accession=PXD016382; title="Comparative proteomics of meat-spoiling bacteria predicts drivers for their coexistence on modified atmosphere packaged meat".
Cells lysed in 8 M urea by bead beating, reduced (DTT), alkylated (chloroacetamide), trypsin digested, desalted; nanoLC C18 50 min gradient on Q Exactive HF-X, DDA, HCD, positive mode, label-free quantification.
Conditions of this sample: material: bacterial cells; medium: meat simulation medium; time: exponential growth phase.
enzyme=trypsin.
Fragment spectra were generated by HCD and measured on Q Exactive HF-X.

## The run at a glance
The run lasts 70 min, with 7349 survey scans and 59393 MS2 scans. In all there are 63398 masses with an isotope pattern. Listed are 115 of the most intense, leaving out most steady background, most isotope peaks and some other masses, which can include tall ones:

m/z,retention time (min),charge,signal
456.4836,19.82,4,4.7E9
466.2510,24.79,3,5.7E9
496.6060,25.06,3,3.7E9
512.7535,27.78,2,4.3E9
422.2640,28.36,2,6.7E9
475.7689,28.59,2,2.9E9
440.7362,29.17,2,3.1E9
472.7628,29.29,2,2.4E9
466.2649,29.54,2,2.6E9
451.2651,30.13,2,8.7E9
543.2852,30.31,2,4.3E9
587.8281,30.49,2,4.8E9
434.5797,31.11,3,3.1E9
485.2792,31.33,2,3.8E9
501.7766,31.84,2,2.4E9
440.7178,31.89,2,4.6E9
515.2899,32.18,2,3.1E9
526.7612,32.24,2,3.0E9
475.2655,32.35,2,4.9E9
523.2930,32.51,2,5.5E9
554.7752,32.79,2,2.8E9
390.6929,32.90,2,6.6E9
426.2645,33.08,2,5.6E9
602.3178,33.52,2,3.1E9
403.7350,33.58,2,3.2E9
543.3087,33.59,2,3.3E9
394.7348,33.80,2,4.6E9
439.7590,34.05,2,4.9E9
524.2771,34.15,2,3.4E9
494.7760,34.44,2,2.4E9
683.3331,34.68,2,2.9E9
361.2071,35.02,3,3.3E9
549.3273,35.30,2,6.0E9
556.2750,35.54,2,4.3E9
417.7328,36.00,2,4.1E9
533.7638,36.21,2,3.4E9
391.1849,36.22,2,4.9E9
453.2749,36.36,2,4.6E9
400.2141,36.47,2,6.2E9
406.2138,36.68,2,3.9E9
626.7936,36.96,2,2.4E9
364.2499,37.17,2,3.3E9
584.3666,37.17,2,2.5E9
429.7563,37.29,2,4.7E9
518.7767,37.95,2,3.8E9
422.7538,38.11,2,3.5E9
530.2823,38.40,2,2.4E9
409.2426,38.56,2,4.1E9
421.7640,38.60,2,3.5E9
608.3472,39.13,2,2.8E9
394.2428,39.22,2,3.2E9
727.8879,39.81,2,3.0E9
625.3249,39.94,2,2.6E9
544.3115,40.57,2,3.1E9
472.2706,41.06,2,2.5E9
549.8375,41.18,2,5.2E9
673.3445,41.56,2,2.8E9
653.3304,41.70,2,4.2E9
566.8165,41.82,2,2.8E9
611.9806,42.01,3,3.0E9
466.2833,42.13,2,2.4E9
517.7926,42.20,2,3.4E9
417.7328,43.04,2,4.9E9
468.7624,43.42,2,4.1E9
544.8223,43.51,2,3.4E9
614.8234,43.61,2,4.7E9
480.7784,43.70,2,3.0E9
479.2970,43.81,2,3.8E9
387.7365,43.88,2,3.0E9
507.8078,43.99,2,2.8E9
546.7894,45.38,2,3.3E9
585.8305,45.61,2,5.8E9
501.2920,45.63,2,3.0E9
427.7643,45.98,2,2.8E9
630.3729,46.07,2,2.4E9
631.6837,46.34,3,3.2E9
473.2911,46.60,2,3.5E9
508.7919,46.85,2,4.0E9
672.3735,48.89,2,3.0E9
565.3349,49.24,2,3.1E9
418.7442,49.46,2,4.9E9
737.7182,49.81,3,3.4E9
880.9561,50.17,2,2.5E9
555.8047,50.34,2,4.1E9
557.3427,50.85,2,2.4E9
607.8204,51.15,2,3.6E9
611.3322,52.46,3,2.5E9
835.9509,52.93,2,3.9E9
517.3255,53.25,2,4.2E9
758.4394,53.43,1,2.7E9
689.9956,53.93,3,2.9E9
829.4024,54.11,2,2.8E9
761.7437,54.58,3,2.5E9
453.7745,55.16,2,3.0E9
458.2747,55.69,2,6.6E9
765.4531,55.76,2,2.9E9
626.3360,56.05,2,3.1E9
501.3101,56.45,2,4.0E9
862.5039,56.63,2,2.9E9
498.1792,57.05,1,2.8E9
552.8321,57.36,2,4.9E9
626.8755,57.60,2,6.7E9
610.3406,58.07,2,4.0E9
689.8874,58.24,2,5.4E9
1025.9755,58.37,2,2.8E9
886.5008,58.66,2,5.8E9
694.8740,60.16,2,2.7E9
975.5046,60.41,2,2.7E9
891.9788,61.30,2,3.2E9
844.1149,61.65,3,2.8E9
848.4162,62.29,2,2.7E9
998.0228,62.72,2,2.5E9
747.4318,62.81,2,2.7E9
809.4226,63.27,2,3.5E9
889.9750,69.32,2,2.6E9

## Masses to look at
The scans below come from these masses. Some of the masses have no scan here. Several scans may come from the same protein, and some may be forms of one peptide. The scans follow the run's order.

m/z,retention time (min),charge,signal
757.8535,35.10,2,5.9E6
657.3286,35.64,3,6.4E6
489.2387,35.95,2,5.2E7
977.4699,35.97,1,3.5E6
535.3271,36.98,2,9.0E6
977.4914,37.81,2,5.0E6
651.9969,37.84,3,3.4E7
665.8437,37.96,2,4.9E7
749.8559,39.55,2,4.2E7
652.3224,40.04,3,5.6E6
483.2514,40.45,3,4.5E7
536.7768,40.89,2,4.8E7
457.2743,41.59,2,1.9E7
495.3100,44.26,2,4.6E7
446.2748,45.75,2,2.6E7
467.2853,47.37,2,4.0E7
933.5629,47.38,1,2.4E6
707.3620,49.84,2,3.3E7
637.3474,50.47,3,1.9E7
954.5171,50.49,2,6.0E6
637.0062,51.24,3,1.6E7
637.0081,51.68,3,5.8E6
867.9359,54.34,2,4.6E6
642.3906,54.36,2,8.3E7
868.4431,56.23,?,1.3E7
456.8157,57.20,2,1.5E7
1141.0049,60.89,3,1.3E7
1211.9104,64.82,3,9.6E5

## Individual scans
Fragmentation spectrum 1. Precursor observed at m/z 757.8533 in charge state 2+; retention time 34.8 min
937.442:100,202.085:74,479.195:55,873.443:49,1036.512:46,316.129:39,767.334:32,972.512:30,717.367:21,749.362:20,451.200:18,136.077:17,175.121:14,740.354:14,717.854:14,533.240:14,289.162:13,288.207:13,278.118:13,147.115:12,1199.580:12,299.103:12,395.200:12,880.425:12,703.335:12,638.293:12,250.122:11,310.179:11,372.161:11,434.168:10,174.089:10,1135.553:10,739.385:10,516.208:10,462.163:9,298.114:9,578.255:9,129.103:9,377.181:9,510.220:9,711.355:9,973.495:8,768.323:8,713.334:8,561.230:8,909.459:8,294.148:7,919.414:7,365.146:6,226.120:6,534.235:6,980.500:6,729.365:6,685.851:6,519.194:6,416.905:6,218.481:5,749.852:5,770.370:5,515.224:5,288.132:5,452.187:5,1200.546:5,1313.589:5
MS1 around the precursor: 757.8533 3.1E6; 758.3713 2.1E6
Assigned peaks:
m/z 937.442: y8
m/z 202.085: b2
m/z 479.195: b4
m/z 873.443: y8-CH4SO
m/z 1036.512: y9
m/z 316.129: b3
m/z 767.334: y6
m/z 972.512: y9-CH4SO
m/z 451.200: a4
m/z 136.077: Y immonium
m/z 278.118: NY internal
m/z 147.115: y1
m/z 1199.580: y10
m/z 299.103: b3-NH3
m/z 395.200: y3
m/z 880.425: y7
m/z 703.335: y6-CH4SO
m/z 638.293: y5
m/z 250.122: NY-CO internal
m/z 174.089: a2
m/z 462.163: b4-NH3
m/z 298.114: b3-H2O
m/z 578.255: b5
m/z 129.103: y1-H2O
m/z 510.220: y4
m/z 561.230: b5-NH3
m/z 294.148: y2
m/z 919.414: y8-H2O
m/z 288.132: a3
Best match: NSNYVGIEQDTM(+15.99)K (confidence 99%)
Protein: / Glutamine transport system permease protein GlnP (TC 3.A.1.3.2) (C122C_0943, A0A9Q3XTB2)

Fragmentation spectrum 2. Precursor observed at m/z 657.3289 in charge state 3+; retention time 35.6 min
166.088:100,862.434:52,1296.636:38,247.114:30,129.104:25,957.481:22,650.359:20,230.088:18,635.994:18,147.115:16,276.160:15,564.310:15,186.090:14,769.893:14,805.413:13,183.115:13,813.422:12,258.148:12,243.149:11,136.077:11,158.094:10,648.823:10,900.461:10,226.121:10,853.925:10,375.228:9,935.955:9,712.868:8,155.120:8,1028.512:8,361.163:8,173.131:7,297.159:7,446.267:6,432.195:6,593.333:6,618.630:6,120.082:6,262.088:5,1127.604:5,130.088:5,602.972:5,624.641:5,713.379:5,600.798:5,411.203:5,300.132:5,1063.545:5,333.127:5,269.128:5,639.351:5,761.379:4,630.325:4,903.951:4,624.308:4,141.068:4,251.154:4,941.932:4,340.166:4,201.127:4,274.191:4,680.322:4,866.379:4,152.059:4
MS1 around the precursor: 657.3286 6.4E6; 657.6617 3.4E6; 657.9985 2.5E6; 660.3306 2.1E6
Assigned peaks:
m/z 862.434: y17^2
m/z 1296.636: y13
m/z 247.114: b2
m/z 129.104: y1-H2O
m/z 957.481: y9
m/z 650.359: y6
m/z 635.994: p-CH4SO^3
m/z 147.115: y1
m/z 276.160: y2
m/z 186.090: NA internal
m/z 769.893: y15^2
m/z 805.413: y16^2
m/z 183.115: b2-CH4SO
m/z 813.422: y7
m/z 258.148: y2-H2O
m/z 243.149: NK internal
m/z 136.077: Y immonium
m/z 158.094: NA-CO internal
m/z 648.823: y13^2
m/z 900.461: y8
m/z 853.925: y17-NH3^2
m/z 375.228: y3
m/z 935.955: y18^2
m/z 712.868: y14^2
m/z 1028.512: y10
m/z 361.163: b3
m/z 297.159: b3-CH4SO
m/z 446.267: y4
m/z 432.195: b4
m/z 593.333: y5
m/z 120.082: F immonium
m/z 262.088: M(+15.99)N internal
m/z 130.088: y1-NH3
m/z 624.641: y18^3 isotope
m/z 300.132: NAN internal
m/z 333.127: M(+15.99)NA internal
m/z 269.128: PGN internal
m/z 761.379: y15-NH3^2
m/z 903.951: y18-CH4SO^2
m/z 624.308: y18^3
m/z 340.166: PGNA internal
m/z 680.322: b14-H2O^2
Best match: VM(+15.99)NANKPGNAGSYGFAVEK (confidence 99%)
Protein: / Glutamine transport system permease protein GlnP (TC 3.A.1.3.2) (C122C_0943, A0A9Q3XTB2)

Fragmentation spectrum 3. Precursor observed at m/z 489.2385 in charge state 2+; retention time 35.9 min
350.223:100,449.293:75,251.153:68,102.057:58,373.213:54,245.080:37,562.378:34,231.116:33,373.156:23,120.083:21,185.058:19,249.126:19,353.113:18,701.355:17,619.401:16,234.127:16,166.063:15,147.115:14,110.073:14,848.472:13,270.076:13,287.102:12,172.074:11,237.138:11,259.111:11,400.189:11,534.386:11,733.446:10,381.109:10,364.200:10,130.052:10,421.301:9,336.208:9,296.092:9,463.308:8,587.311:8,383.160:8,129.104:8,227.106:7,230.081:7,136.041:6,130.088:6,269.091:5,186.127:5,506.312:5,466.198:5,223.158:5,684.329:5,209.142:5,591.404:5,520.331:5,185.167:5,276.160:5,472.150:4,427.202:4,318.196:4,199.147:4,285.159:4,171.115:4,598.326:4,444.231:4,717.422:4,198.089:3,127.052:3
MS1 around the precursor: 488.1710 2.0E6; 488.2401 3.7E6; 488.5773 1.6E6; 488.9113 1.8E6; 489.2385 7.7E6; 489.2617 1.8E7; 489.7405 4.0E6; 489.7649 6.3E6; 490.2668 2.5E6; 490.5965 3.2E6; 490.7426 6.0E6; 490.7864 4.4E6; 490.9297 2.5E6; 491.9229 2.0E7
Assigned peaks:
m/z 102.057: a1
m/z 373.213: y3
m/z 373.156: b3-H2O
m/z 120.083: F immonium
m/z 249.126: a2
m/z 701.355: y6
m/z 147.115: y1
m/z 259.111: b2-H2O
m/z 587.311: y5
m/z 129.104: y1-H2O
m/z 130.088: y1-NH3
m/z 684.329: y6-NH3
m/z 276.160: y2
Best match: EFNVDPEK (confidence 99%)
Protein: Lipid II isoglutaminyl synthase (glutamine-hydrolyzing) subunit MurT (murT, A0A9Q3SU20)

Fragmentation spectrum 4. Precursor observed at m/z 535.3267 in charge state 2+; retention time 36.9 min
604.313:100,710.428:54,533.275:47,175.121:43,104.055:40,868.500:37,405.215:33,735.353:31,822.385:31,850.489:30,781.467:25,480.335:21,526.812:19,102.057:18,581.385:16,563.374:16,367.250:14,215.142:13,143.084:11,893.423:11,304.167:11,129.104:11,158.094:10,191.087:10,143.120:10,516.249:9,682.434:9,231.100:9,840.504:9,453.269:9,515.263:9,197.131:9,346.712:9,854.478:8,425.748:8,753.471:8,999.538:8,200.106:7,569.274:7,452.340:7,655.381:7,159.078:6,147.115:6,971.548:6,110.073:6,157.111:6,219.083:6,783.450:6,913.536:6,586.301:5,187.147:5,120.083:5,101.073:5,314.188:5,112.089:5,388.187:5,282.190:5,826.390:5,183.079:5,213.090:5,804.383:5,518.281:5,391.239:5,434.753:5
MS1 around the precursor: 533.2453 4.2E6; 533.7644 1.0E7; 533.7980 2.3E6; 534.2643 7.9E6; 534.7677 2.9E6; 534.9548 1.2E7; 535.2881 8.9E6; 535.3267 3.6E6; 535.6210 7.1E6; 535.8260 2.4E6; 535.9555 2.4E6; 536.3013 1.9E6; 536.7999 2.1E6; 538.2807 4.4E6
Assigned peaks:
m/z 175.121: y1
m/z 104.055: M immonium
m/z 526.812: p-NH3^2
m/z 158.094: y1-NH3
m/z 913.536: y8
Best match: RVIMPQGLR (confidence 90%)
Protein: / Glutamine transport system permease protein GlnP (TC 3.A.1.3.2) (C122C_0943, A0A9Q3XTB2)

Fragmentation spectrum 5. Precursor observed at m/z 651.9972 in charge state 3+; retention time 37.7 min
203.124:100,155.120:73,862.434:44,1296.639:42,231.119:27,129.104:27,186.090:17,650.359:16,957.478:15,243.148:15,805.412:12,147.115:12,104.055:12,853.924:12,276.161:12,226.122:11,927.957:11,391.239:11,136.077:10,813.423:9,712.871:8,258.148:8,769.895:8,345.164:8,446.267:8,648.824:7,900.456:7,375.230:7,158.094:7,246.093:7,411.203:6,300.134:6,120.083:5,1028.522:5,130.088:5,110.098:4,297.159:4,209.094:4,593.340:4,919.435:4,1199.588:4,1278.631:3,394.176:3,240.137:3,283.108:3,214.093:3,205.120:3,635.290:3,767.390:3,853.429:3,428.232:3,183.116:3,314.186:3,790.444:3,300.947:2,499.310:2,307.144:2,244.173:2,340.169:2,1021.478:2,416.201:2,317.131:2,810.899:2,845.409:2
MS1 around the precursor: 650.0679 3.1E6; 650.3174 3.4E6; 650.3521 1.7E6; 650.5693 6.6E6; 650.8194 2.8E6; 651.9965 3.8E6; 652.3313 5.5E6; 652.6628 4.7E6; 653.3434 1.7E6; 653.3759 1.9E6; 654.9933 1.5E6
Relative to scan 2, the neutral mass is about 16.00 Da lighter. The peaks in common include that scan's y9, y10, y13, y13^2, y14^2, y15^2, y16^2 and y17^2. Moved by the same mass, divided by the ion's charge: scan 2's b2 to 231.119, b3 to 345.164, b4 to 416.201, y18^2 to 927.957.
Assigned peaks:
m/z 203.124: a2
m/z 862.434: y17^2
m/z 1296.639: y13
m/z 231.119: b2
m/z 129.104: y1-H2O
m/z 186.090: NA internal
m/z 650.359: y6
m/z 957.478: y9
m/z 243.148: NK internal
m/z 805.412: y16^2
m/z 147.115: y1
m/z 104.055: M immonium
m/z 853.924: y17-NH3^2
m/z 276.161: y2
m/z 927.957: y18^2
m/z 136.077: Y immonium
m/z 813.423: y7
m/z 712.871: y14^2
m/z 258.148: y2-H2O
m/z 769.895: y15^2
m/z 345.164: b3
m/z 446.267: y4
m/z 648.824: y13^2
m/z 900.456: y8
m/z 375.230: y3
m/z 158.094: NA-CO internal
m/z 246.093: MN internal
m/z 300.134: NAN internal
m/z 120.083: F immonium
m/z 1028.522: y10
m/z 130.088: y1-NH3
m/z 593.340: y5
m/z 919.435: y18-NH3^2
m/z 1199.588: y12
m/z 1278.631: y13-H2O
m/z 853.429: y17-H2O^2
m/z 428.232: NANK internal
m/z 314.186: ANK internal
m/z 416.201: b4
m/z 317.131: MNA internal
Best match: VMNANKPGNAGSYGFAVEK (confidence 99%)
Protein: / Glutamine transport system permease protein GlnP (TC 3.A.1.3.2) (C122C_0943, A0A9Q3XTB2)

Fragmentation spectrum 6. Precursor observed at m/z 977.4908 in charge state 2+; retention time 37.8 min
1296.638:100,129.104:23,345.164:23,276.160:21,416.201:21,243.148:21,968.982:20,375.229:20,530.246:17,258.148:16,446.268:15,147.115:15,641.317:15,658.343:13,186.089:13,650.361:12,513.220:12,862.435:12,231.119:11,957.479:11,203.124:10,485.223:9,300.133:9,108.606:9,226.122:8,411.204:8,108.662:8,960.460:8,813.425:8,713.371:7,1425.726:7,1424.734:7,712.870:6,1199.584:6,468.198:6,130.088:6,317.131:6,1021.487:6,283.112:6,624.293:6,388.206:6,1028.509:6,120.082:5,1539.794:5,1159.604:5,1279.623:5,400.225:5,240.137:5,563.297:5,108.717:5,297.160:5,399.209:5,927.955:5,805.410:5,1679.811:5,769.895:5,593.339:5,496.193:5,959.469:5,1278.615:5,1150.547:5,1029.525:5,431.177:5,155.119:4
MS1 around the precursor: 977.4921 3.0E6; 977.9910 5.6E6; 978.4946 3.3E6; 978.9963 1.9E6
Same neutral mass as scan 5, in a different charge state and at about the same time. The peaks in common include scan 5's y9, y12, y13, y14^2, y15^2, y16^2, y17^2 and y18^2.
Assigned peaks:
m/z 1296.638: y13
m/z 129.104: y1-H2O
m/z 345.164: b3
m/z 276.160: y2
m/z 416.201: b4
m/z 243.148: NK internal
m/z 968.982: p-NH3^2
m/z 375.229: y3
m/z 530.246: b5
m/z 258.148: y2-H2O
m/z 446.268: y4
m/z 147.115: y1
m/z 641.317: b6-NH3
m/z 658.343: b6
m/z 186.089: NA internal
m/z 650.361: y6
m/z 513.220: b5-NH3
m/z 862.435: y17^2
m/z 231.119: b2
m/z 957.479: y9
m/z 203.124: a2
m/z 300.133: NAN internal
m/z 813.425: y7
m/z 713.371: y14^2 isotope
m/z 1425.726: y14 isotope
m/z 1424.734: y14
m/z 712.870: y14^2
m/z 1199.584: y12
m/z 130.088: y1-NH3
m/z 317.131: MNA internal
m/z 388.206: a4
m/z 120.082: F immonium
m/z 1279.623: y13-NH3
m/z 927.955: y18^2
m/z 805.410: y16^2
m/z 769.895: y15^2
m/z 593.339: y5
m/z 431.177: MNAN internal
Best match: VMNANKPGNAGSYGFAVEK (confidence 99%)
Protein: / Glutamine transport system permease protein GlnP (TC 3.A.1.3.2) (C122C_0943, A0A9Q3XTB2)

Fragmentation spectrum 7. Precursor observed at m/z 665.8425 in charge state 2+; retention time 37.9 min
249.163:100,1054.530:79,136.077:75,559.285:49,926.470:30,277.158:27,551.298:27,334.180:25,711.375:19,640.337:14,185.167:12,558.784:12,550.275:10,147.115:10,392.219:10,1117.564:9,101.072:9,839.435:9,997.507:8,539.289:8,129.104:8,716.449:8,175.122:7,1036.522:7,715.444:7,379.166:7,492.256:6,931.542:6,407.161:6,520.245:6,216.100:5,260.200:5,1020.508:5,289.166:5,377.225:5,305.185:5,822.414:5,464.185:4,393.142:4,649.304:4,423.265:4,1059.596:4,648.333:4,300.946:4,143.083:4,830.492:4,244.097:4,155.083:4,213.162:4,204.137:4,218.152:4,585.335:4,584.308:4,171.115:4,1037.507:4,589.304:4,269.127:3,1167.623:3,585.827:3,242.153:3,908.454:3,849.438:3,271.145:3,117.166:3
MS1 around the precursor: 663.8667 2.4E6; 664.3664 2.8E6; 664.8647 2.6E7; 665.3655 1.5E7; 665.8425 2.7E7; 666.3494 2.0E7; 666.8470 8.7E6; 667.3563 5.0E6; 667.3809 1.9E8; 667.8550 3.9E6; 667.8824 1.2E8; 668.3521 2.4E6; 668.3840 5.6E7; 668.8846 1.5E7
Assigned peaks:
m/z 249.163: a2
m/z 1054.530: y11
m/z 136.077: Y immonium
m/z 926.470: y9
m/z 277.158: b2
m/z 334.180: b3
m/z 711.375: y7
m/z 640.337: y6
m/z 147.115: y1
m/z 392.219: y4
m/z 101.072: Q immonium
m/z 839.435: y8
m/z 997.507: y10
m/z 539.289: y5
m/z 129.104: y1-H2O
m/z 1036.522: y11-H2O
m/z 492.256: b5
m/z 216.100: SQ internal
m/z 305.185: y3
m/z 822.414: y8-NH3
m/z 584.308: y12^2
m/z 171.115: LG internal
m/z 1037.507: y11-NH3
m/z 1167.623: y12
m/z 242.153: LGA internal
m/z 908.454: y9-H2O
Best match: YLGASQATFSGTK (confidence 99%)
Protein: a variant or close relative of / Glutamine transport system permease protein GlnP (TC 3.A.1.3.2) (C122C_0943, A0A9Q3XTB2)

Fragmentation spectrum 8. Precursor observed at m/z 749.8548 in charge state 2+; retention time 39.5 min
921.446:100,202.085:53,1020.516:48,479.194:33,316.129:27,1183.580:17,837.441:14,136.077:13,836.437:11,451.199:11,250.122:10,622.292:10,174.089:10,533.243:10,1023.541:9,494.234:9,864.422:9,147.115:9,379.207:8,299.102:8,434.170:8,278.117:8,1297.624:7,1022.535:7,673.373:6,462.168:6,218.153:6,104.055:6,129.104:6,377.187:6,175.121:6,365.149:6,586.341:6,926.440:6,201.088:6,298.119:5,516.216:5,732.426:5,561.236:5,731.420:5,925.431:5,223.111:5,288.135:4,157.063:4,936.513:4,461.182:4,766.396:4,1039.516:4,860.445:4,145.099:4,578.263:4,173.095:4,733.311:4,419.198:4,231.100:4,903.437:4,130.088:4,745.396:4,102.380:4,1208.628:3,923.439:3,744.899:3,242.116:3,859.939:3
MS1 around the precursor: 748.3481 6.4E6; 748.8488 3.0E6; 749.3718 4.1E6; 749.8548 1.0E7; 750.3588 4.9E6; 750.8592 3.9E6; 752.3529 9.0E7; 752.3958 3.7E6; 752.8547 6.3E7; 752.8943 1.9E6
Compared with scan 1, this peptide measures about 16.00 Da lighter. Recurring here: scan 1's b2, b3, b4, b5 and y1. Moved by the same mass: that scan's y3 to 379.207, y4 to 494.234, y5 to 622.292, y7 to 864.422, y8 to 921.446.
Assigned peaks:
m/z 921.446: y8
m/z 202.085: b2
m/z 1020.516: y9
m/z 479.194: b4
m/z 316.129: b3
m/z 1183.580: y10
m/z 136.077: Y immonium
m/z 451.199: a4
m/z 250.122: NY-CO internal
m/z 622.292: y5
m/z 174.089: a2
m/z 494.234: y4
m/z 864.422: y7
m/z 147.115: y1
m/z 379.207: y3
m/z 299.102: b3-NH3
m/z 278.117: NY internal
m/z 1297.624: y11
m/z 462.168: b4-NH3
m/z 104.055: M immonium
m/z 129.104: y1-H2O
m/z 377.187: NYV internal
m/z 365.149: SNY internal
m/z 298.119: b3-H2O
m/z 561.236: b5-NH3
m/z 288.135: a3
m/z 461.182: b4-H2O
m/z 578.263: b5
m/z 903.437: y8-H2O
m/z 130.088: y1-NH3
Best match: NSNYVGIEQDTMK (confidence 99%)
Protein: / Glutamine transport system permease protein GlnP (TC 3.A.1.3.2) (C122C_0943, A0A9Q3XTB2)

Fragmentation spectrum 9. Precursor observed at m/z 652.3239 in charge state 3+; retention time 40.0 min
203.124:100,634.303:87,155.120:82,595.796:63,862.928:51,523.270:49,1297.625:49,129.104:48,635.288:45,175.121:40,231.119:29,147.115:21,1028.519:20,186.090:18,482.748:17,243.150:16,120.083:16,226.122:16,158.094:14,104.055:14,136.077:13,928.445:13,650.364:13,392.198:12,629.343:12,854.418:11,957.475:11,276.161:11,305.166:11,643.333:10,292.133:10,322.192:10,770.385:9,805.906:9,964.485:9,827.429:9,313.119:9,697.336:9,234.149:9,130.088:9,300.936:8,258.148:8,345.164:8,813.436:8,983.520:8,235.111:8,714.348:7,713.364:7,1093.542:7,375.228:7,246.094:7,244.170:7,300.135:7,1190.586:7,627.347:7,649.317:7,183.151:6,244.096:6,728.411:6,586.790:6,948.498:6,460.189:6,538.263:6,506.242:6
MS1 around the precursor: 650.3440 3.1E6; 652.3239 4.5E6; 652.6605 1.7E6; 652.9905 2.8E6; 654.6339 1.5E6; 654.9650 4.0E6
Compared with scan 5, the neutral mass is about 0.98 Da heavier. Recurring here: scan 5's b2, b3, y1, y2, y3, y6, y9 and y10. Shifted by that mass, divided by the ion's charge: that scan's y13 to 1297.625, y13^2 to 649.317, y14^2 to 713.364, y15^2 to 770.385, y16^2 to 805.906.
Assigned peaks:
m/z 203.124: a2
m/z 862.928: y17^2
m/z 1297.625: y13
m/z 129.104: y1-H2O
m/z 231.119: b2
m/z 147.115: y1
m/z 1028.519: y10
m/z 120.083: F immonium
m/z 104.055: M immonium
m/z 136.077: Y immonium
m/z 928.445: y18^2
m/z 650.364: y6
m/z 854.418: y17-NH3^2
m/z 957.475: y9
m/z 276.161: y2
m/z 770.385: y15^2
m/z 805.906: y16^2
m/z 130.088: y1-NH3
m/z 258.148: y2-H2O
m/z 345.164: b3
m/z 713.364: y14^2
m/z 375.228: y3
m/z 300.135: NAN internal
m/z 649.317: y13^2
m/z 244.096: GN(+0.98)A internal
Best match: VMNANKPGN(+0.98)AGSYGFAVEK (confidence 95%)
Protein: / Glutamine transport system permease protein GlnP (TC 3.A.1.3.2) (C122C_0943, A0A9Q3XTB2)

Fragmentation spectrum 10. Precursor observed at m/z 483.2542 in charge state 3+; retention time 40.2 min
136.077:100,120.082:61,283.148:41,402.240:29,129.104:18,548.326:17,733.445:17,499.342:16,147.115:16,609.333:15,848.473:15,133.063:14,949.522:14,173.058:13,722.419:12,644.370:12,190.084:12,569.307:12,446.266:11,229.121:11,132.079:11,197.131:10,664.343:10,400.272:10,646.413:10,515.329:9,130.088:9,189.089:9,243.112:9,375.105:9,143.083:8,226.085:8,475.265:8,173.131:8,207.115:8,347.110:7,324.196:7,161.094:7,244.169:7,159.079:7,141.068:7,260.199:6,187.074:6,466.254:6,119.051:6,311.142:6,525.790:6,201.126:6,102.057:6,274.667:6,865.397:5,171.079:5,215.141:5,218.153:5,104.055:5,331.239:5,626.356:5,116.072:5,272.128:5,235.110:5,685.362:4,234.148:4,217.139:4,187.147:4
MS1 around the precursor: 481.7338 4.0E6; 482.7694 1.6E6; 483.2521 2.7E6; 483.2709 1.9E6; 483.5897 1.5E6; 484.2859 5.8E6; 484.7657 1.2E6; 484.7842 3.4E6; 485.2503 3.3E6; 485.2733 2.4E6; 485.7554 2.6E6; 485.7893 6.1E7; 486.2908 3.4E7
Assigned peaks:
m/z 136.077: Y immonium
m/z 120.082: F immonium
m/z 283.148: a2
m/z 129.104: y1-H2O
m/z 733.445: y6
m/z 499.342: y4
m/z 147.115: y1
m/z 848.473: y7
m/z 949.522: y8
m/z 569.307: y10^2
m/z 400.272: y3
m/z 646.413: y5
m/z 130.088: y1-NH3
m/z 189.089: ST internal
m/z 475.265: y8^2
m/z 207.115: FS-CO internal
m/z 161.094: ST-CO internal
m/z 244.169: y2
m/z 466.254: y8-H2O^2
m/z 311.142: b2
m/z 525.790: y9^2
m/z 171.079: ST-H2O internal
m/z 235.110: FS internal
Best match: YFSTTDSFVRPK (confidence 99%)
Protein: Lipid II isoglutaminyl synthase (glutamine-hydrolyzing) subunit MurT (murT, A0A9Q3SU20)
Likely also present: NQLYDLAK (2+, m/z 482.76): y2 218.153, b2 243.112, y3 331.239, y4 446.266, y5 609.333, y6 722.419

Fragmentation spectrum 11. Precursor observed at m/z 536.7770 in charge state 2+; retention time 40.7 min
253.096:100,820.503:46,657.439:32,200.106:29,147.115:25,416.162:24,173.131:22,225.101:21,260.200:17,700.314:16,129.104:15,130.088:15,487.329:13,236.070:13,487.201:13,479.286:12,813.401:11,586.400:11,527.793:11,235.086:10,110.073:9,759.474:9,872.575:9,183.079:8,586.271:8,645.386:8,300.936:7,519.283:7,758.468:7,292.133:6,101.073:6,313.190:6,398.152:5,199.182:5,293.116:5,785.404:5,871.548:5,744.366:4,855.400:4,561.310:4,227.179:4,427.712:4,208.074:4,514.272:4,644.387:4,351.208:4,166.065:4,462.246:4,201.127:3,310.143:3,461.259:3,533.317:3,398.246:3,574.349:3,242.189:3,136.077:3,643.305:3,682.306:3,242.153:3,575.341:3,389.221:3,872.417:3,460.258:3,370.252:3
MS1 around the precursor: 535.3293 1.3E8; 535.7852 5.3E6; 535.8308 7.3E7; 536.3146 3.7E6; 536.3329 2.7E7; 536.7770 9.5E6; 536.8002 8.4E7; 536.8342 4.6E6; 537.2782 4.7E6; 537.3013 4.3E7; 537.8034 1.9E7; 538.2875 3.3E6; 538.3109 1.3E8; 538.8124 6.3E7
Assigned peaks:
m/z 147.115: y1
m/z 173.131: a2
m/z 129.104: y1-H2O
m/z 130.088: y1-NH3
m/z 101.073: Q immonium
m/z 744.366: y6
m/z 855.400: y7-NH3
m/z 427.712: y7-H2O^2
m/z 514.272: y4
m/z 351.208: y3
m/z 201.127: b2
m/z 136.077: Y immonium
m/z 872.417: y7
Best match: SLQTEYGFK (confidence 90%)
Protein: / Glutamine transport system permease protein GlnP (TC 3.A.1.3.2) (C122C_0943, A0A9Q3XTB2)
Likely also present: DHYAVGGILK (2+, m/z 536.80): b2 253.096, y2 260.200, b3 416.162, b4 487.201, y5 487.329, b5 586.271, y6 586.400, y7 657.439, b7 700.314, b8 813.401, y8 820.503

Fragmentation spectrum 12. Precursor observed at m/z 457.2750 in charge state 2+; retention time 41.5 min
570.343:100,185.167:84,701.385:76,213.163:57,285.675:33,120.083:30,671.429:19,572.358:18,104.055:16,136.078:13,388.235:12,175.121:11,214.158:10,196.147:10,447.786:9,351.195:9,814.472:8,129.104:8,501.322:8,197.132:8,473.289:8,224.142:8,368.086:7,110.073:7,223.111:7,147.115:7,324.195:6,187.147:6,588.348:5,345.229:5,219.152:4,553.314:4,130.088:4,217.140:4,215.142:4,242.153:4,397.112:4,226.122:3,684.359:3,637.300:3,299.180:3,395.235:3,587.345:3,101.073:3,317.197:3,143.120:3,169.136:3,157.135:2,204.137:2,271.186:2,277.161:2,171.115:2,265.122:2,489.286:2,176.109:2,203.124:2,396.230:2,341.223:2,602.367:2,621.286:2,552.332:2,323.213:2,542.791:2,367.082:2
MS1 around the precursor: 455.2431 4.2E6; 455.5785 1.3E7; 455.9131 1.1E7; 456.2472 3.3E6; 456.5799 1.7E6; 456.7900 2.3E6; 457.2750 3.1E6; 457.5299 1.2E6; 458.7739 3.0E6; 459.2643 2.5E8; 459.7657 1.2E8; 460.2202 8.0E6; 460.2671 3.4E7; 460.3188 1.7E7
Assigned peaks:
m/z 570.343: y5
m/z 185.167: a2
m/z 701.385: y6
m/z 213.163: b2
m/z 285.675: y5^2
m/z 104.055: M immonium
m/z 175.121: y1
m/z 351.195: y6^2
m/z 814.472: y7
m/z 473.289: y4
m/z 345.229: y3
m/z 553.314: y5-NH3
m/z 226.122: PQ internal
m/z 684.359: y6-NH3
m/z 101.073: Q immonium
m/z 143.120: GL-CO internal
m/z 277.161: y5-NH3^2
m/z 171.115: GL internal
m/z 396.230: PQGL internal
Best match: VIMPQGLR (confidence 99%)
Protein: / Glutamine transport system permease protein GlnP (TC 3.A.1.3.2) (C122C_0943, A0A9Q3XTB2)
Likely also present: QLVALAAAR (2+, m/z 456.79): b2 242.153, y3 317.197, b3 341.223, y4 388.235, y5 501.322, y6 572.358, y7 671.429

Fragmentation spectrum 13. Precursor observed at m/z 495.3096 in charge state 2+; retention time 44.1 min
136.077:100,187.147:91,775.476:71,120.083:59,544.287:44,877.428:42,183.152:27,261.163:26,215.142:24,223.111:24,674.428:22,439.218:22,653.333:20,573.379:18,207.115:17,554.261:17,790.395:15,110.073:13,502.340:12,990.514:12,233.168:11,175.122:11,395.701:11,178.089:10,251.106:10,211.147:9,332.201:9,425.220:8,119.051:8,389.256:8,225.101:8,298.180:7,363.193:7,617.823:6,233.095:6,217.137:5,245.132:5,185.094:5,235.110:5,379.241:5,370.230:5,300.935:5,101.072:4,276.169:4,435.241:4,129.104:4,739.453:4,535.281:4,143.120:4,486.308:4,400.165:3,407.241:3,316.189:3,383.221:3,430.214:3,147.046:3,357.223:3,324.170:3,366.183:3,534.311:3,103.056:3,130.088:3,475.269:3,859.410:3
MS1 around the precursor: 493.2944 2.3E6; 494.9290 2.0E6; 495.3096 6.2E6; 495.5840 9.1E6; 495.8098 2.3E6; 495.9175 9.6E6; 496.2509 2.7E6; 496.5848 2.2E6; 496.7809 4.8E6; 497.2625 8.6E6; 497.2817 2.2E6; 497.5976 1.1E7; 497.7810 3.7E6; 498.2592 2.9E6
Assigned peaks:
m/z 187.147: a2
m/z 775.476: y7
m/z 215.142: b2
m/z 674.428: y6
m/z 573.379: y5
m/z 502.340: y4
m/z 175.122: y1
m/z 389.256: y3
m/z 298.180: b3-H2O
m/z 379.241: y7-H2O^2
m/z 276.169: y2
m/z 486.308: p-H2O^2
m/z 316.189: b3
Best match: TLTTALITR (confidence 99%)
Protein: Lipid II isoglutaminyl synthase (glutamine-hydrolyzing) subunit MurT (murT, A0A9Q3SU20)
Likely also present: YSFPISHVESYR (3+, m/z 495.58): b2 251.106, y3 425.220, y4 554.261, y5 653.333, y6 790.395, y7 877.428, y8 990.514

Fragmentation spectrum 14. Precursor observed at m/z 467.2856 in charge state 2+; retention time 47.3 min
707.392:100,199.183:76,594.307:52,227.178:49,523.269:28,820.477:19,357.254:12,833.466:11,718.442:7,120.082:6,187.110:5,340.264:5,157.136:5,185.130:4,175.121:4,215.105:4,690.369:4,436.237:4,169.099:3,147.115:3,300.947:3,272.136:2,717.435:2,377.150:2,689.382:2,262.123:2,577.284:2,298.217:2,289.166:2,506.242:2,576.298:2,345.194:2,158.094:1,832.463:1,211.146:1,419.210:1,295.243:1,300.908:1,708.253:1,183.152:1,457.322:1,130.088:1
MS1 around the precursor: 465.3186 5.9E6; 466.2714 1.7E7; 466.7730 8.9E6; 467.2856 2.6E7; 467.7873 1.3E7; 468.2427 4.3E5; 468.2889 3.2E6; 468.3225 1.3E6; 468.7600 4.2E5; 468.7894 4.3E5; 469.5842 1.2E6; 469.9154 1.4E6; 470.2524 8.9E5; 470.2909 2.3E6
Assigned peaks:
m/z 707.392: y6
m/z 199.183: a2
m/z 594.307: y5
m/z 227.178: b2
m/z 523.269: y4
m/z 820.477: y7
m/z 120.082: F immonium
m/z 340.264: b3
m/z 157.136: LA-CO internal
m/z 185.130: LA internal
m/z 175.121: y1
m/z 690.369: y6-NH3
m/z 436.237: y3
m/z 272.136: y2-NH3
m/z 689.382: y6-H2O
m/z 262.123: FN internal
m/z 577.284: y5-NH3
m/z 298.217: LLA internal
m/z 289.166: y2
m/z 506.242: y4-NH3
m/z 576.298: y5-H2O
m/z 345.194: y6-H2O^2
m/z 158.094: y1-NH3
m/z 419.210: y3-NH3
Best match: ILLASFNR (confidence 99%)
Protein: / Glutamine transport system permease protein GlnP (TC 3.A.1.3.2) (C122C_0943, A0A9Q3XTB2)

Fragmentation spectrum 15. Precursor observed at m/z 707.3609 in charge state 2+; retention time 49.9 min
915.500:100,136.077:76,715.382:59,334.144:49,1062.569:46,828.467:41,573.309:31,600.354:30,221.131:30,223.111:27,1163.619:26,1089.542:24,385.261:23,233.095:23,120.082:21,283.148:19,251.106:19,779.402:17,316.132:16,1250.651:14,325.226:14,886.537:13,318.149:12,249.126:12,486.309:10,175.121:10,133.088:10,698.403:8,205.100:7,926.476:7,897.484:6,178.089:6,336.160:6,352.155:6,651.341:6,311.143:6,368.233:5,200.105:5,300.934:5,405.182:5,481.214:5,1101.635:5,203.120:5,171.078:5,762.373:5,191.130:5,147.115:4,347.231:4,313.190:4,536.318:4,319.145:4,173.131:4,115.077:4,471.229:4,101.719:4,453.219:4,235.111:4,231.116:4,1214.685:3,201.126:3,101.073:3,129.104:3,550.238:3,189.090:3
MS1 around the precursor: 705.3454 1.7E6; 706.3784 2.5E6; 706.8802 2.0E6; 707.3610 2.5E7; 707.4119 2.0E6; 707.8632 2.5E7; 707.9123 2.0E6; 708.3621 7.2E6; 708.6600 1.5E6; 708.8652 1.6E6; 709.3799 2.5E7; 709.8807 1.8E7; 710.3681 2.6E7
Assigned peaks:
m/z 915.500: y8
m/z 136.077: Y immonium
m/z 715.382: y6
m/z 334.144: b3-H2O
m/z 1062.569: y9
m/z 828.467: y7
m/z 573.309: y10-H2O^2
m/z 600.354: y5
m/z 221.131: TF-CO internal
m/z 223.111: a2
m/z 1163.619: y10
m/z 385.261: y3
m/z 233.095: b2-H2O
m/z 120.082: F immonium
m/z 251.106: b2
m/z 1250.651: y11
m/z 318.149: STF-H2O internal
m/z 249.126: TF internal
m/z 486.309: y4
m/z 175.121: y1
m/z 897.484: y8-H2O
m/z 336.160: STF internal
m/z 352.155: b3
m/z 368.233: y3-NH3
m/z 481.214: b4-H2O
m/z 171.078: ST-H2O internal
m/z 173.131: SI-CO internal
m/z 235.111: FS internal
m/z 231.116: TF-H2O internal
m/z 201.126: SI internal
m/z 189.090: ST internal
Best match: YSTFSIDNTPLR (confidence 99%)
Protein: Lipid II isoglutaminyl synthase (glutamine-hydrolyzing) subunit MurT (murT, A0A9Q3SU20)
Likely also present: QAITNPDTIISIK (2+, m/z 707.41): y1 147.115, b2 200.105, b3 313.190, y3 347.231, y8 886.537, y10 1101.635

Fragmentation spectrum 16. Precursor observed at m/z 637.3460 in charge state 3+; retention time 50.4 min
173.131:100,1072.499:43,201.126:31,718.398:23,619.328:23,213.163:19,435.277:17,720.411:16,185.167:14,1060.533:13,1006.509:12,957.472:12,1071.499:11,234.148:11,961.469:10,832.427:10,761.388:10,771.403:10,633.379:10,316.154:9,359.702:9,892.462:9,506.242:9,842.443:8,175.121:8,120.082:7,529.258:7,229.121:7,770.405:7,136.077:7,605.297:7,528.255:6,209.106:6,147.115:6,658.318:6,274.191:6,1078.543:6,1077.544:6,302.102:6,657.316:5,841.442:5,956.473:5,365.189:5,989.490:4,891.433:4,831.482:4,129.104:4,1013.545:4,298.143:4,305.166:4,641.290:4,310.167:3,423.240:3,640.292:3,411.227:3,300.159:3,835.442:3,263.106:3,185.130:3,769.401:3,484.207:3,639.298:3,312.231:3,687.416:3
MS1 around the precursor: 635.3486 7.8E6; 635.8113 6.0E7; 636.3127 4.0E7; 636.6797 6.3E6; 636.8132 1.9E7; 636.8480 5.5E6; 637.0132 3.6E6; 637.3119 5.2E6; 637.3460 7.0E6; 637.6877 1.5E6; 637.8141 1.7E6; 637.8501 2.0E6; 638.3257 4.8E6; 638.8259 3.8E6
Assigned peaks:
m/z 718.398: b7
m/z 619.328: b6
m/z 720.411: y6
m/z 1006.509: y9
m/z 633.379: y5
m/z 359.702: b7^2
m/z 892.462: y8
m/z 506.242: b5
m/z 175.121: y1
m/z 120.082: F immonium
m/z 209.106: b2
m/z 1078.543: y10 isotope
m/z 1077.544: y10
m/z 831.482: b8
m/z 298.143: APE internal
m/z 310.167: b6^2
m/z 423.240: y3
m/z 411.227: PEAI internal
m/z 835.442: y7
Best match: HAPEAIVLANGDSPIFTR as its M+2 isotope (confidence 99%)
Protein: Lipid II isoglutaminyl synthase (glutamine-hydrolyzing) subunit MurT (murT, A0A9Q3SU20)

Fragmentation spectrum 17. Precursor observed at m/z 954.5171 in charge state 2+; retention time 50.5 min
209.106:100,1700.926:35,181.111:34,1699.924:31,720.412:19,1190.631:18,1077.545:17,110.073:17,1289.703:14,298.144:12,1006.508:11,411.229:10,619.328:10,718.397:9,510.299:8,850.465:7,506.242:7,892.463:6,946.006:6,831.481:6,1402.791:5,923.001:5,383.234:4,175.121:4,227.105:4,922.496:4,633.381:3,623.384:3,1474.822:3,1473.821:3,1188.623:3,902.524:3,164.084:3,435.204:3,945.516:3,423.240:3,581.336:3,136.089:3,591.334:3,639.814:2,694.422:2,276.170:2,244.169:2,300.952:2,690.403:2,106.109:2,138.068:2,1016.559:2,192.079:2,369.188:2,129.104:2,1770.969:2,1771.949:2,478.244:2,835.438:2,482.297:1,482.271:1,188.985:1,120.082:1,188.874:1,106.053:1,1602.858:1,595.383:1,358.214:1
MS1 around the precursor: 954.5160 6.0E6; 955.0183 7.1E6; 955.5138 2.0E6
Assigned peaks:
m/z 209.106: b2
m/z 1700.926: y16 isotope
m/z 181.111: a2
m/z 1699.924: y16
m/z 720.412: y6
m/z 1190.631: y11
m/z 1077.545: y10
m/z 110.073: H immonium
m/z 1289.703: y12
m/z 298.144: APE internal
m/z 1006.508: y9
m/z 411.229: PEAI internal
m/z 619.328: b6
m/z 718.397: b7
m/z 510.299: PEAIV internal
m/z 850.465: y16^2
m/z 506.242: b5
m/z 892.463: y8
m/z 946.006: p-NH3^2
m/z 831.481: b8
m/z 1402.791: y13
m/z 175.121: y1
m/z 227.105: PE internal
m/z 633.381: y5
m/z 623.384: PEAIVL internal
m/z 1474.822: y14 isotope
m/z 1473.821: y14
m/z 1188.623: b12
m/z 902.524: b9
m/z 435.204: b4
m/z 945.516: p-H2O^2
m/z 423.240: y3
m/z 591.334: a6
m/z 276.170: y2
m/z 690.403: a7
m/z 1016.559: b10
m/z 1770.969: y17
m/z 478.244: a5
m/z 835.438: y7
m/z 120.082: F immonium
m/z 1602.858: y15
m/z 358.214: PIF internal
Best match: HAPEAIVLANGDSPIFTR (confidence 99%)
Protein: Lipid II isoglutaminyl synthase (glutamine-hydrolyzing) subunit MurT (murT, A0A9Q3SU20)

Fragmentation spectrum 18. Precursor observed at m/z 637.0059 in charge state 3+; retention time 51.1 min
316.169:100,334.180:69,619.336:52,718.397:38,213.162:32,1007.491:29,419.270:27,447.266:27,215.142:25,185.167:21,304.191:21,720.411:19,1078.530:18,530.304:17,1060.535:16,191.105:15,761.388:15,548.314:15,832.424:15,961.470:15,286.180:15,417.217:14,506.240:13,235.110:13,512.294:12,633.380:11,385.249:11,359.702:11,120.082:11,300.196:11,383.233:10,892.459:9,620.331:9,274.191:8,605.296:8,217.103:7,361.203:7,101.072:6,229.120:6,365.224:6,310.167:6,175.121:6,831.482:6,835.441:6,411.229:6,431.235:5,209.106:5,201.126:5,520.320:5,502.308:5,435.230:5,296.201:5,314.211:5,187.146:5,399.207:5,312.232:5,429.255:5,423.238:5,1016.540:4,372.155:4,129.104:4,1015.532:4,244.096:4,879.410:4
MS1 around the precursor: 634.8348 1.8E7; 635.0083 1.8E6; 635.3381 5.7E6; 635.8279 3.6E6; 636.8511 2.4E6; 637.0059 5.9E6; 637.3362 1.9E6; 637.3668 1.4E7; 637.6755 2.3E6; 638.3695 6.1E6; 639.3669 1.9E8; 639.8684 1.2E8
Assigned peaks:
m/z 718.397: b7
m/z 1007.491: y9
m/z 720.411: y6
m/z 1078.530: y10
m/z 506.240: b5
m/z 633.380: y5
m/z 359.702: b7^2
m/z 120.082: F immonium
m/z 892.459: y8
m/z 310.167: b6^2
m/z 175.121: y1
m/z 831.482: b8
m/z 835.441: y7
m/z 411.229: PEAI internal
m/z 209.106: b2
m/z 423.238: y3
m/z 244.096: AN(+0.98)G internal
Best match: HAPEAIVLAN(+0.98)GDSPIFTR (confidence 40%)
Protein: Lipid II isoglutaminyl synthase (glutamine-hydrolyzing) subunit MurT (murT, A0A9Q3SU20), if the peptide is right

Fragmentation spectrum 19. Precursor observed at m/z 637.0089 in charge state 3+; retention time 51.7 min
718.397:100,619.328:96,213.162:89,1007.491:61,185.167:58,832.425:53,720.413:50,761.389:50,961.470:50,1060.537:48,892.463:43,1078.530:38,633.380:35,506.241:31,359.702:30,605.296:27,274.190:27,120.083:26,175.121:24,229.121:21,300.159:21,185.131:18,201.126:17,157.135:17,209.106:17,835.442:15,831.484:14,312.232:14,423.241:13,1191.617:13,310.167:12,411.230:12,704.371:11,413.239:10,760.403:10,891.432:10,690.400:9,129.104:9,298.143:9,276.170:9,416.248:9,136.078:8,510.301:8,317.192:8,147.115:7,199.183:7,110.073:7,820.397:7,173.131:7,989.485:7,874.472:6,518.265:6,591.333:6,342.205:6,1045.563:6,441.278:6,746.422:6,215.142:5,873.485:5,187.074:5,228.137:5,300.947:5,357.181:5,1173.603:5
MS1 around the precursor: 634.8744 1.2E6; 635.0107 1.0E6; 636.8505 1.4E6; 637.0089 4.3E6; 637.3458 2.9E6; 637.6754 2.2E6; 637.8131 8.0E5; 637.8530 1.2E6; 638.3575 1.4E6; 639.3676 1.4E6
Relative to scan 17, this peptide measures about 0.99 Da heavier. Recurring here: that scan's b8, y1, y2, y3, y5, y6, y7 and y8. Moved by the same mass: that scan's y9 to 1007.491, y10 to 1078.530, y11 to 1191.617.
Assigned peaks:
m/z 718.397: b7
m/z 619.328: b6
m/z 213.162: IV internal
m/z 1007.491: y9
m/z 185.167: IV-CO internal
m/z 720.413: y6
m/z 892.463: y8
m/z 1078.530: y10
m/z 633.380: y5
m/z 506.241: b5
m/z 359.702: b7^2
m/z 120.083: F immonium
m/z 175.121: y1
m/z 300.159: LAN(+0.98) internal
m/z 185.131: AI internal
m/z 157.135: AI-CO internal
m/z 209.106: b2
m/z 835.442: y7
m/z 831.484: b8
m/z 423.241: y3
m/z 1191.617: y11
m/z 310.167: b6^2
m/z 411.230: PEAI internal
m/z 690.400: a7
m/z 298.143: APE internal
m/z 276.170: y2
m/z 416.248: b8^2
m/z 510.301: PEAIV internal
m/z 317.192: y5^2
m/z 110.073: H immonium
m/z 989.485: y9-H2O
m/z 591.333: a6
m/z 187.074: AN(+0.98) internal
m/z 357.181: LAN(+0.98)G internal
m/z 1173.603: y11-H2O
Best match: HAPEAIVLAN(+0.98)GDSPIFTR (confidence 99%)
Protein: Lipid II isoglutaminyl synthase (glutamine-hydrolyzing) subunit MurT (murT, A0A9Q3SU20)

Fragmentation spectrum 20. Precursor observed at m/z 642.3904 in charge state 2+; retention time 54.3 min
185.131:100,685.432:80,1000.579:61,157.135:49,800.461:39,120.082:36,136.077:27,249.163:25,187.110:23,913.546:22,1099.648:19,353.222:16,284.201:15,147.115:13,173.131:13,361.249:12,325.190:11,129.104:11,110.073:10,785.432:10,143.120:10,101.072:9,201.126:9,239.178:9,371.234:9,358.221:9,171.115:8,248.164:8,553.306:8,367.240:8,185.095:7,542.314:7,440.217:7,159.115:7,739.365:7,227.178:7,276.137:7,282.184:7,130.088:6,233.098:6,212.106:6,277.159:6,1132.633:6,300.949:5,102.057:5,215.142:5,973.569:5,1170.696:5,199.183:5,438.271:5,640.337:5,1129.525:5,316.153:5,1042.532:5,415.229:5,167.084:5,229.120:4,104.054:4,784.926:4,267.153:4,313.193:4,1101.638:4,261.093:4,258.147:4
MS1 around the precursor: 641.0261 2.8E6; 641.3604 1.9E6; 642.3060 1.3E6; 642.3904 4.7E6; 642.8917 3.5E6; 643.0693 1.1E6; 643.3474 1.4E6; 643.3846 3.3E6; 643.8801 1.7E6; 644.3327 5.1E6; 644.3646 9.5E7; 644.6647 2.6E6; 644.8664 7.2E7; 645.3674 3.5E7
Assigned peaks:
m/z 185.131: b2
m/z 685.432: y6
m/z 1000.579: y9
m/z 157.135: a2
m/z 800.461: y7
m/z 187.110: VS internal
m/z 913.546: y8
m/z 1099.648: y10
m/z 353.222: b4-H2O
m/z 284.201: b3
m/z 147.115: y1
m/z 173.131: SI-CO internal
m/z 361.249: y3
m/z 325.190: PNI internal
m/z 129.104: y1-H2O
m/z 143.120: AV-CO internal
m/z 201.126: SI internal
m/z 371.234: b4
m/z 171.115: AV internal
m/z 248.164: y2
m/z 440.217: IDPN internal
m/z 159.115: VS-CO internal
m/z 227.178: IL internal
m/z 130.088: y1-NH3
m/z 212.106: PN internal
m/z 215.142: LT internal
m/z 1170.696: y11
m/z 199.183: IL-CO internal
m/z 316.153: SID internal
m/z 229.120: ID internal
m/z 258.147: AVS internal
Best match: LAVSIDPNILTK (confidence 99%)
Protein: Lipid II isoglutaminyl synthase (glutamine-hydrolyzing) subunit MurT (murT, A0A9Q3SU20)

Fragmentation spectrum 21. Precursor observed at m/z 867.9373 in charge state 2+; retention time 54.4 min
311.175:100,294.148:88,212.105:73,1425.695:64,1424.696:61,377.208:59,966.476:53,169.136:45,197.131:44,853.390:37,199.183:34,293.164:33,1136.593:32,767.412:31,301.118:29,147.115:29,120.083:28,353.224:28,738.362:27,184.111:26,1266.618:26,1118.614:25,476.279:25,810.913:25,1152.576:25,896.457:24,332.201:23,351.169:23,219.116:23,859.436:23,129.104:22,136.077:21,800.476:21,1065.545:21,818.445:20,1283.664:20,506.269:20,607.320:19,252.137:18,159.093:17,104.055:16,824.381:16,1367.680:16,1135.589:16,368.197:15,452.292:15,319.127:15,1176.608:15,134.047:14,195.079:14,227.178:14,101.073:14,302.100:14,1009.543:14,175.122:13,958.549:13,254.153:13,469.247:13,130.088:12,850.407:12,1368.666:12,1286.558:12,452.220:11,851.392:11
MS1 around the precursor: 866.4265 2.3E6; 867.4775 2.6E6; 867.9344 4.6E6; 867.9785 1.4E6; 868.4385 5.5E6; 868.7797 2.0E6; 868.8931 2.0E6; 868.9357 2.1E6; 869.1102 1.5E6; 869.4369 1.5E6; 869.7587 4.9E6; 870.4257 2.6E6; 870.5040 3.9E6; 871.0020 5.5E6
Assigned peaks:
m/z 311.175: b3
m/z 294.148: b3-NH3
m/z 212.105: b2
m/z 1425.695: y13 isotope
m/z 1424.696: y13
m/z 377.208: y3
m/z 966.476: y8
m/z 169.136: PV-CO internal
m/z 197.131: PV internal
m/z 853.390: y7
m/z 293.164: b3-H2O
m/z 147.115: y1
m/z 738.362: y6
m/z 184.111: a2
m/z 1266.618: y11
m/z 476.279: y4
m/z 810.913: y15^2
m/z 1152.576: y10
m/z 351.169: b4-NH3
m/z 129.104: y1-H2O
m/z 1065.545: y9
m/z 607.320: y5
m/z 104.055: M immonium
m/z 1367.680: y12
m/z 368.197: b4
m/z 195.079: b2-NH3
m/z 254.153: PVG internal
m/z 469.247: b5
m/z 130.088: y1-NH3
m/z 452.220: b5-NH3
Best match: NPVGTNSVIDMMVTEK (confidence 99%)
Protein: Lipid II isoglutaminyl synthase (glutamine-hydrolyzing) subunit MurT (murT, A0A9Q3SU20)

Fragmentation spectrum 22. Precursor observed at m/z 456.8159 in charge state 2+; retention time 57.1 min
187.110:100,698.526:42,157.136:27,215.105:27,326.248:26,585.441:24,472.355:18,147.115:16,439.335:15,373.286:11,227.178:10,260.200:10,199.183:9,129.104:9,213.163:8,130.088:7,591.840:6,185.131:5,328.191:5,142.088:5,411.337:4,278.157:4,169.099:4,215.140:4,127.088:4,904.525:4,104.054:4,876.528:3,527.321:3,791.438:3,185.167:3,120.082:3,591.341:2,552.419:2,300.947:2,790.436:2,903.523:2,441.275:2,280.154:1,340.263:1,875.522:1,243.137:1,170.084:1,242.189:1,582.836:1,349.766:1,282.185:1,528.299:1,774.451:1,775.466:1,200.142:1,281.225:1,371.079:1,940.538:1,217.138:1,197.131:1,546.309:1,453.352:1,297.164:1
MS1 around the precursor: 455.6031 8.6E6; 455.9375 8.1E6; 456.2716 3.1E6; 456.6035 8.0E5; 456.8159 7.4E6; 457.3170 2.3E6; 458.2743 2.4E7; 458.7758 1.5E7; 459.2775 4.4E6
Assigned peaks:
m/z 187.110: a2
m/z 698.526: y6
m/z 215.105: b2
m/z 326.248: VII internal
m/z 585.441: y5
m/z 472.355: y4
m/z 147.115: y1
m/z 439.335: IIVL internal
m/z 373.286: y3
m/z 227.178: II internal
m/z 260.200: y2
m/z 199.183: II-CO internal
m/z 129.104: y1-H2O
m/z 213.163: VI internal
m/z 130.088: y1-NH3
m/z 328.191: b3
m/z 185.167: VI-CO internal
m/z 441.275: b4
m/z 242.189: y2-H2O
m/z 349.766: y6^2
Best match: DVIIVLIK (confidence 99%)
Protein: Lipid II isoglutaminyl synthase (glutamine-hydrolyzing) subunit MurT (murT, A0A9Q3SU20)

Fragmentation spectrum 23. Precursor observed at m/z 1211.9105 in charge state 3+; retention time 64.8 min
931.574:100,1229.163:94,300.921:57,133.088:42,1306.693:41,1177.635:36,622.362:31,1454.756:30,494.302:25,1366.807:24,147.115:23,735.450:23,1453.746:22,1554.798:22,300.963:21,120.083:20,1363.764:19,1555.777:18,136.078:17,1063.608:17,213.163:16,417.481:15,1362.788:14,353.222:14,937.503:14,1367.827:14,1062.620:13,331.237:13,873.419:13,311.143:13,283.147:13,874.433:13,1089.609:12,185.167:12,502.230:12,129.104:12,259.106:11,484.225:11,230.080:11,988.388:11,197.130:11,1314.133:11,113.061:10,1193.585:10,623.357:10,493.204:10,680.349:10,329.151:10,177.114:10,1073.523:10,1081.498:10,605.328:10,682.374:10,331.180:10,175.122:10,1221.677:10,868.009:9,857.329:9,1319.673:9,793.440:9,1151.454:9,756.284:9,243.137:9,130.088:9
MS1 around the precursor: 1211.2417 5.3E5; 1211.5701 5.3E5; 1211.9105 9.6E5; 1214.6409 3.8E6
Assigned peaks:
m/z 931.574: y8
m/z 1306.693: y11
m/z 1177.635: y10
m/z 622.362: y5
m/z 1454.756: y12 isotope
m/z 494.302: y4
m/z 147.115: y1
m/z 735.450: y6
m/z 1453.746: y12
m/z 1554.798: y13
m/z 120.083: F immonium
m/z 136.078: Y immonium
m/z 213.163: VI internal
m/z 1062.620: y9
m/z 331.237: y3
m/z 311.143: b2
m/z 283.147: a2
m/z 185.167: VI-CO internal
m/z 129.104: y1-H2O
m/z 259.106: GNS internal
m/z 230.080: ND internal
m/z 988.388: b8
m/z 197.130: PV internal
m/z 1314.133: y24-NH3^2
m/z 329.151: NDV internal
m/z 605.328: y5-NH3
m/z 857.329: b7
m/z 1151.454: b9
m/z 756.284: b6
m/z 130.088: y1-NH3
Best match: YFNDTDTMYNDVVVGNSAATFEDMPVIQYAIK as its M+2 isotope (confidence 90%)
Protein: / Glutamine transport system permease protein GlnP (TC 3.A.1.3.2) (C122C_0943, A0A9Q3XTB2)

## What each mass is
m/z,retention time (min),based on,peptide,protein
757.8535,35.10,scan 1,NSNYVGIEQDTM(+15.99)K,/ Glutamine transport system permease protein GlnP (TC 3.A.1.3.2) (A0A9Q3XTB2)
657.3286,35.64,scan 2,VM(+15.99)NANKPGNAGSYGFAVEK,/ Glutamine transport system permease protein GlnP (TC 3.A.1.3.2) (A0A9Q3XTB2)
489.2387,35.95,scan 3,EFNVDPEK,murT
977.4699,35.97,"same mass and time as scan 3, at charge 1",EFNVDPEK,murT
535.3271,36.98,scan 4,RVIMPQGLR,/ Glutamine transport system permease protein GlnP (TC 3.A.1.3.2) (A0A9Q3XTB2)
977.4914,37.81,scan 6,VMNANKPGNAGSYGFAVEK,/ Glutamine transport system permease protein GlnP (TC 3.A.1.3.2) (A0A9Q3XTB2)
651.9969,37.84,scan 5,VMNANKPGNAGSYGFAVEK,/ Glutamine transport system permease protein GlnP (TC 3.A.1.3.2) (A0A9Q3XTB2)
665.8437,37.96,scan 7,YLGASQATFSGTK,a variant or close relative of / Glutamine transport system permease protein GlnP (TC 3.A.1.3.2) (A0A9Q3XTB2)
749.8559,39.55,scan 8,NSNYVGIEQDTMK,/ Glutamine transport system permease protein GlnP (TC 3.A.1.3.2) (A0A9Q3XTB2)
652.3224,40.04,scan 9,VMNANKPGN(+0.98)AGSYGFAVEK,/ Glutamine transport system permease protein GlnP (TC 3.A.1.3.2) (A0A9Q3XTB2)
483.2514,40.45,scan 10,YFSTTDSFVRPK,murT
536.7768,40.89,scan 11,SLQTEYGFK,/ Glutamine transport system permease protein GlnP (TC 3.A.1.3.2) (A0A9Q3XTB2)
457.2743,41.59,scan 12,VIMPQGLR,/ Glutamine transport system permease protein GlnP (TC 3.A.1.3.2) (A0A9Q3XTB2)
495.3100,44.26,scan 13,TLTTALITR,murT
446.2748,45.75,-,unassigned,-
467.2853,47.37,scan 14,ILLASFNR,/ Glutamine transport system permease protein GlnP (TC 3.A.1.3.2) (A0A9Q3XTB2)
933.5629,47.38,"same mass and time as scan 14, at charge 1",ILLASFNR,/ Glutamine transport system permease protein GlnP (TC 3.A.1.3.2) (A0A9Q3XTB2)
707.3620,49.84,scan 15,YSTFSIDNTPLR,murT
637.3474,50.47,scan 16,HAPEAIVLANGDSPIFTR as its M+2 isotope,murT
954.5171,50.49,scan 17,HAPEAIVLANGDSPIFTR,murT
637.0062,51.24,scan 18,HAPEAIVLAN(+0.98)GDSPIFTR (only a guess),"murT, if the peptide is right"
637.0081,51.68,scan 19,HAPEAIVLAN(+0.98)GDSPIFTR,murT
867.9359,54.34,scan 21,NPVGTNSVIDMMVTEK,murT
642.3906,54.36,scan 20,LAVSIDPNILTK,murT
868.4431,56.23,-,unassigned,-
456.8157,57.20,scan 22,DVIIVLIK,murT
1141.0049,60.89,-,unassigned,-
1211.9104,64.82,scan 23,YFNDTDTMYNDVVVGNSAATFEDMPVIQYAIK as its M+2 isotope,/ Glutamine transport system permease protein GlnP (TC 3.A.1.3.2) (A0A9Q3XTB2)

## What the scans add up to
- Scans 1, 2, 4, 5, 6, 7, 8, 9, 11, 12, 14 and 23: 8 peptides of / Glutamine transport system permease protein GlnP (TC 3.A.1.3.2) (C122C_0943, A0A9Q3XTB2) or of its close relatives.
- Scans 3, 10, 13, 15, 16, 17, 19, 20, 21 and 22: 8 peptides of Lipid II isoglutaminyl synthase (glutamine-hydrolyzing) subunit MurT (murT, A0A9Q3SU20). These scans cover residues 34-45, 62-70, 162-179, 233-244, 259-270, 291-298 and 322-345 of its 452 residues. Scan 18 may belong here too.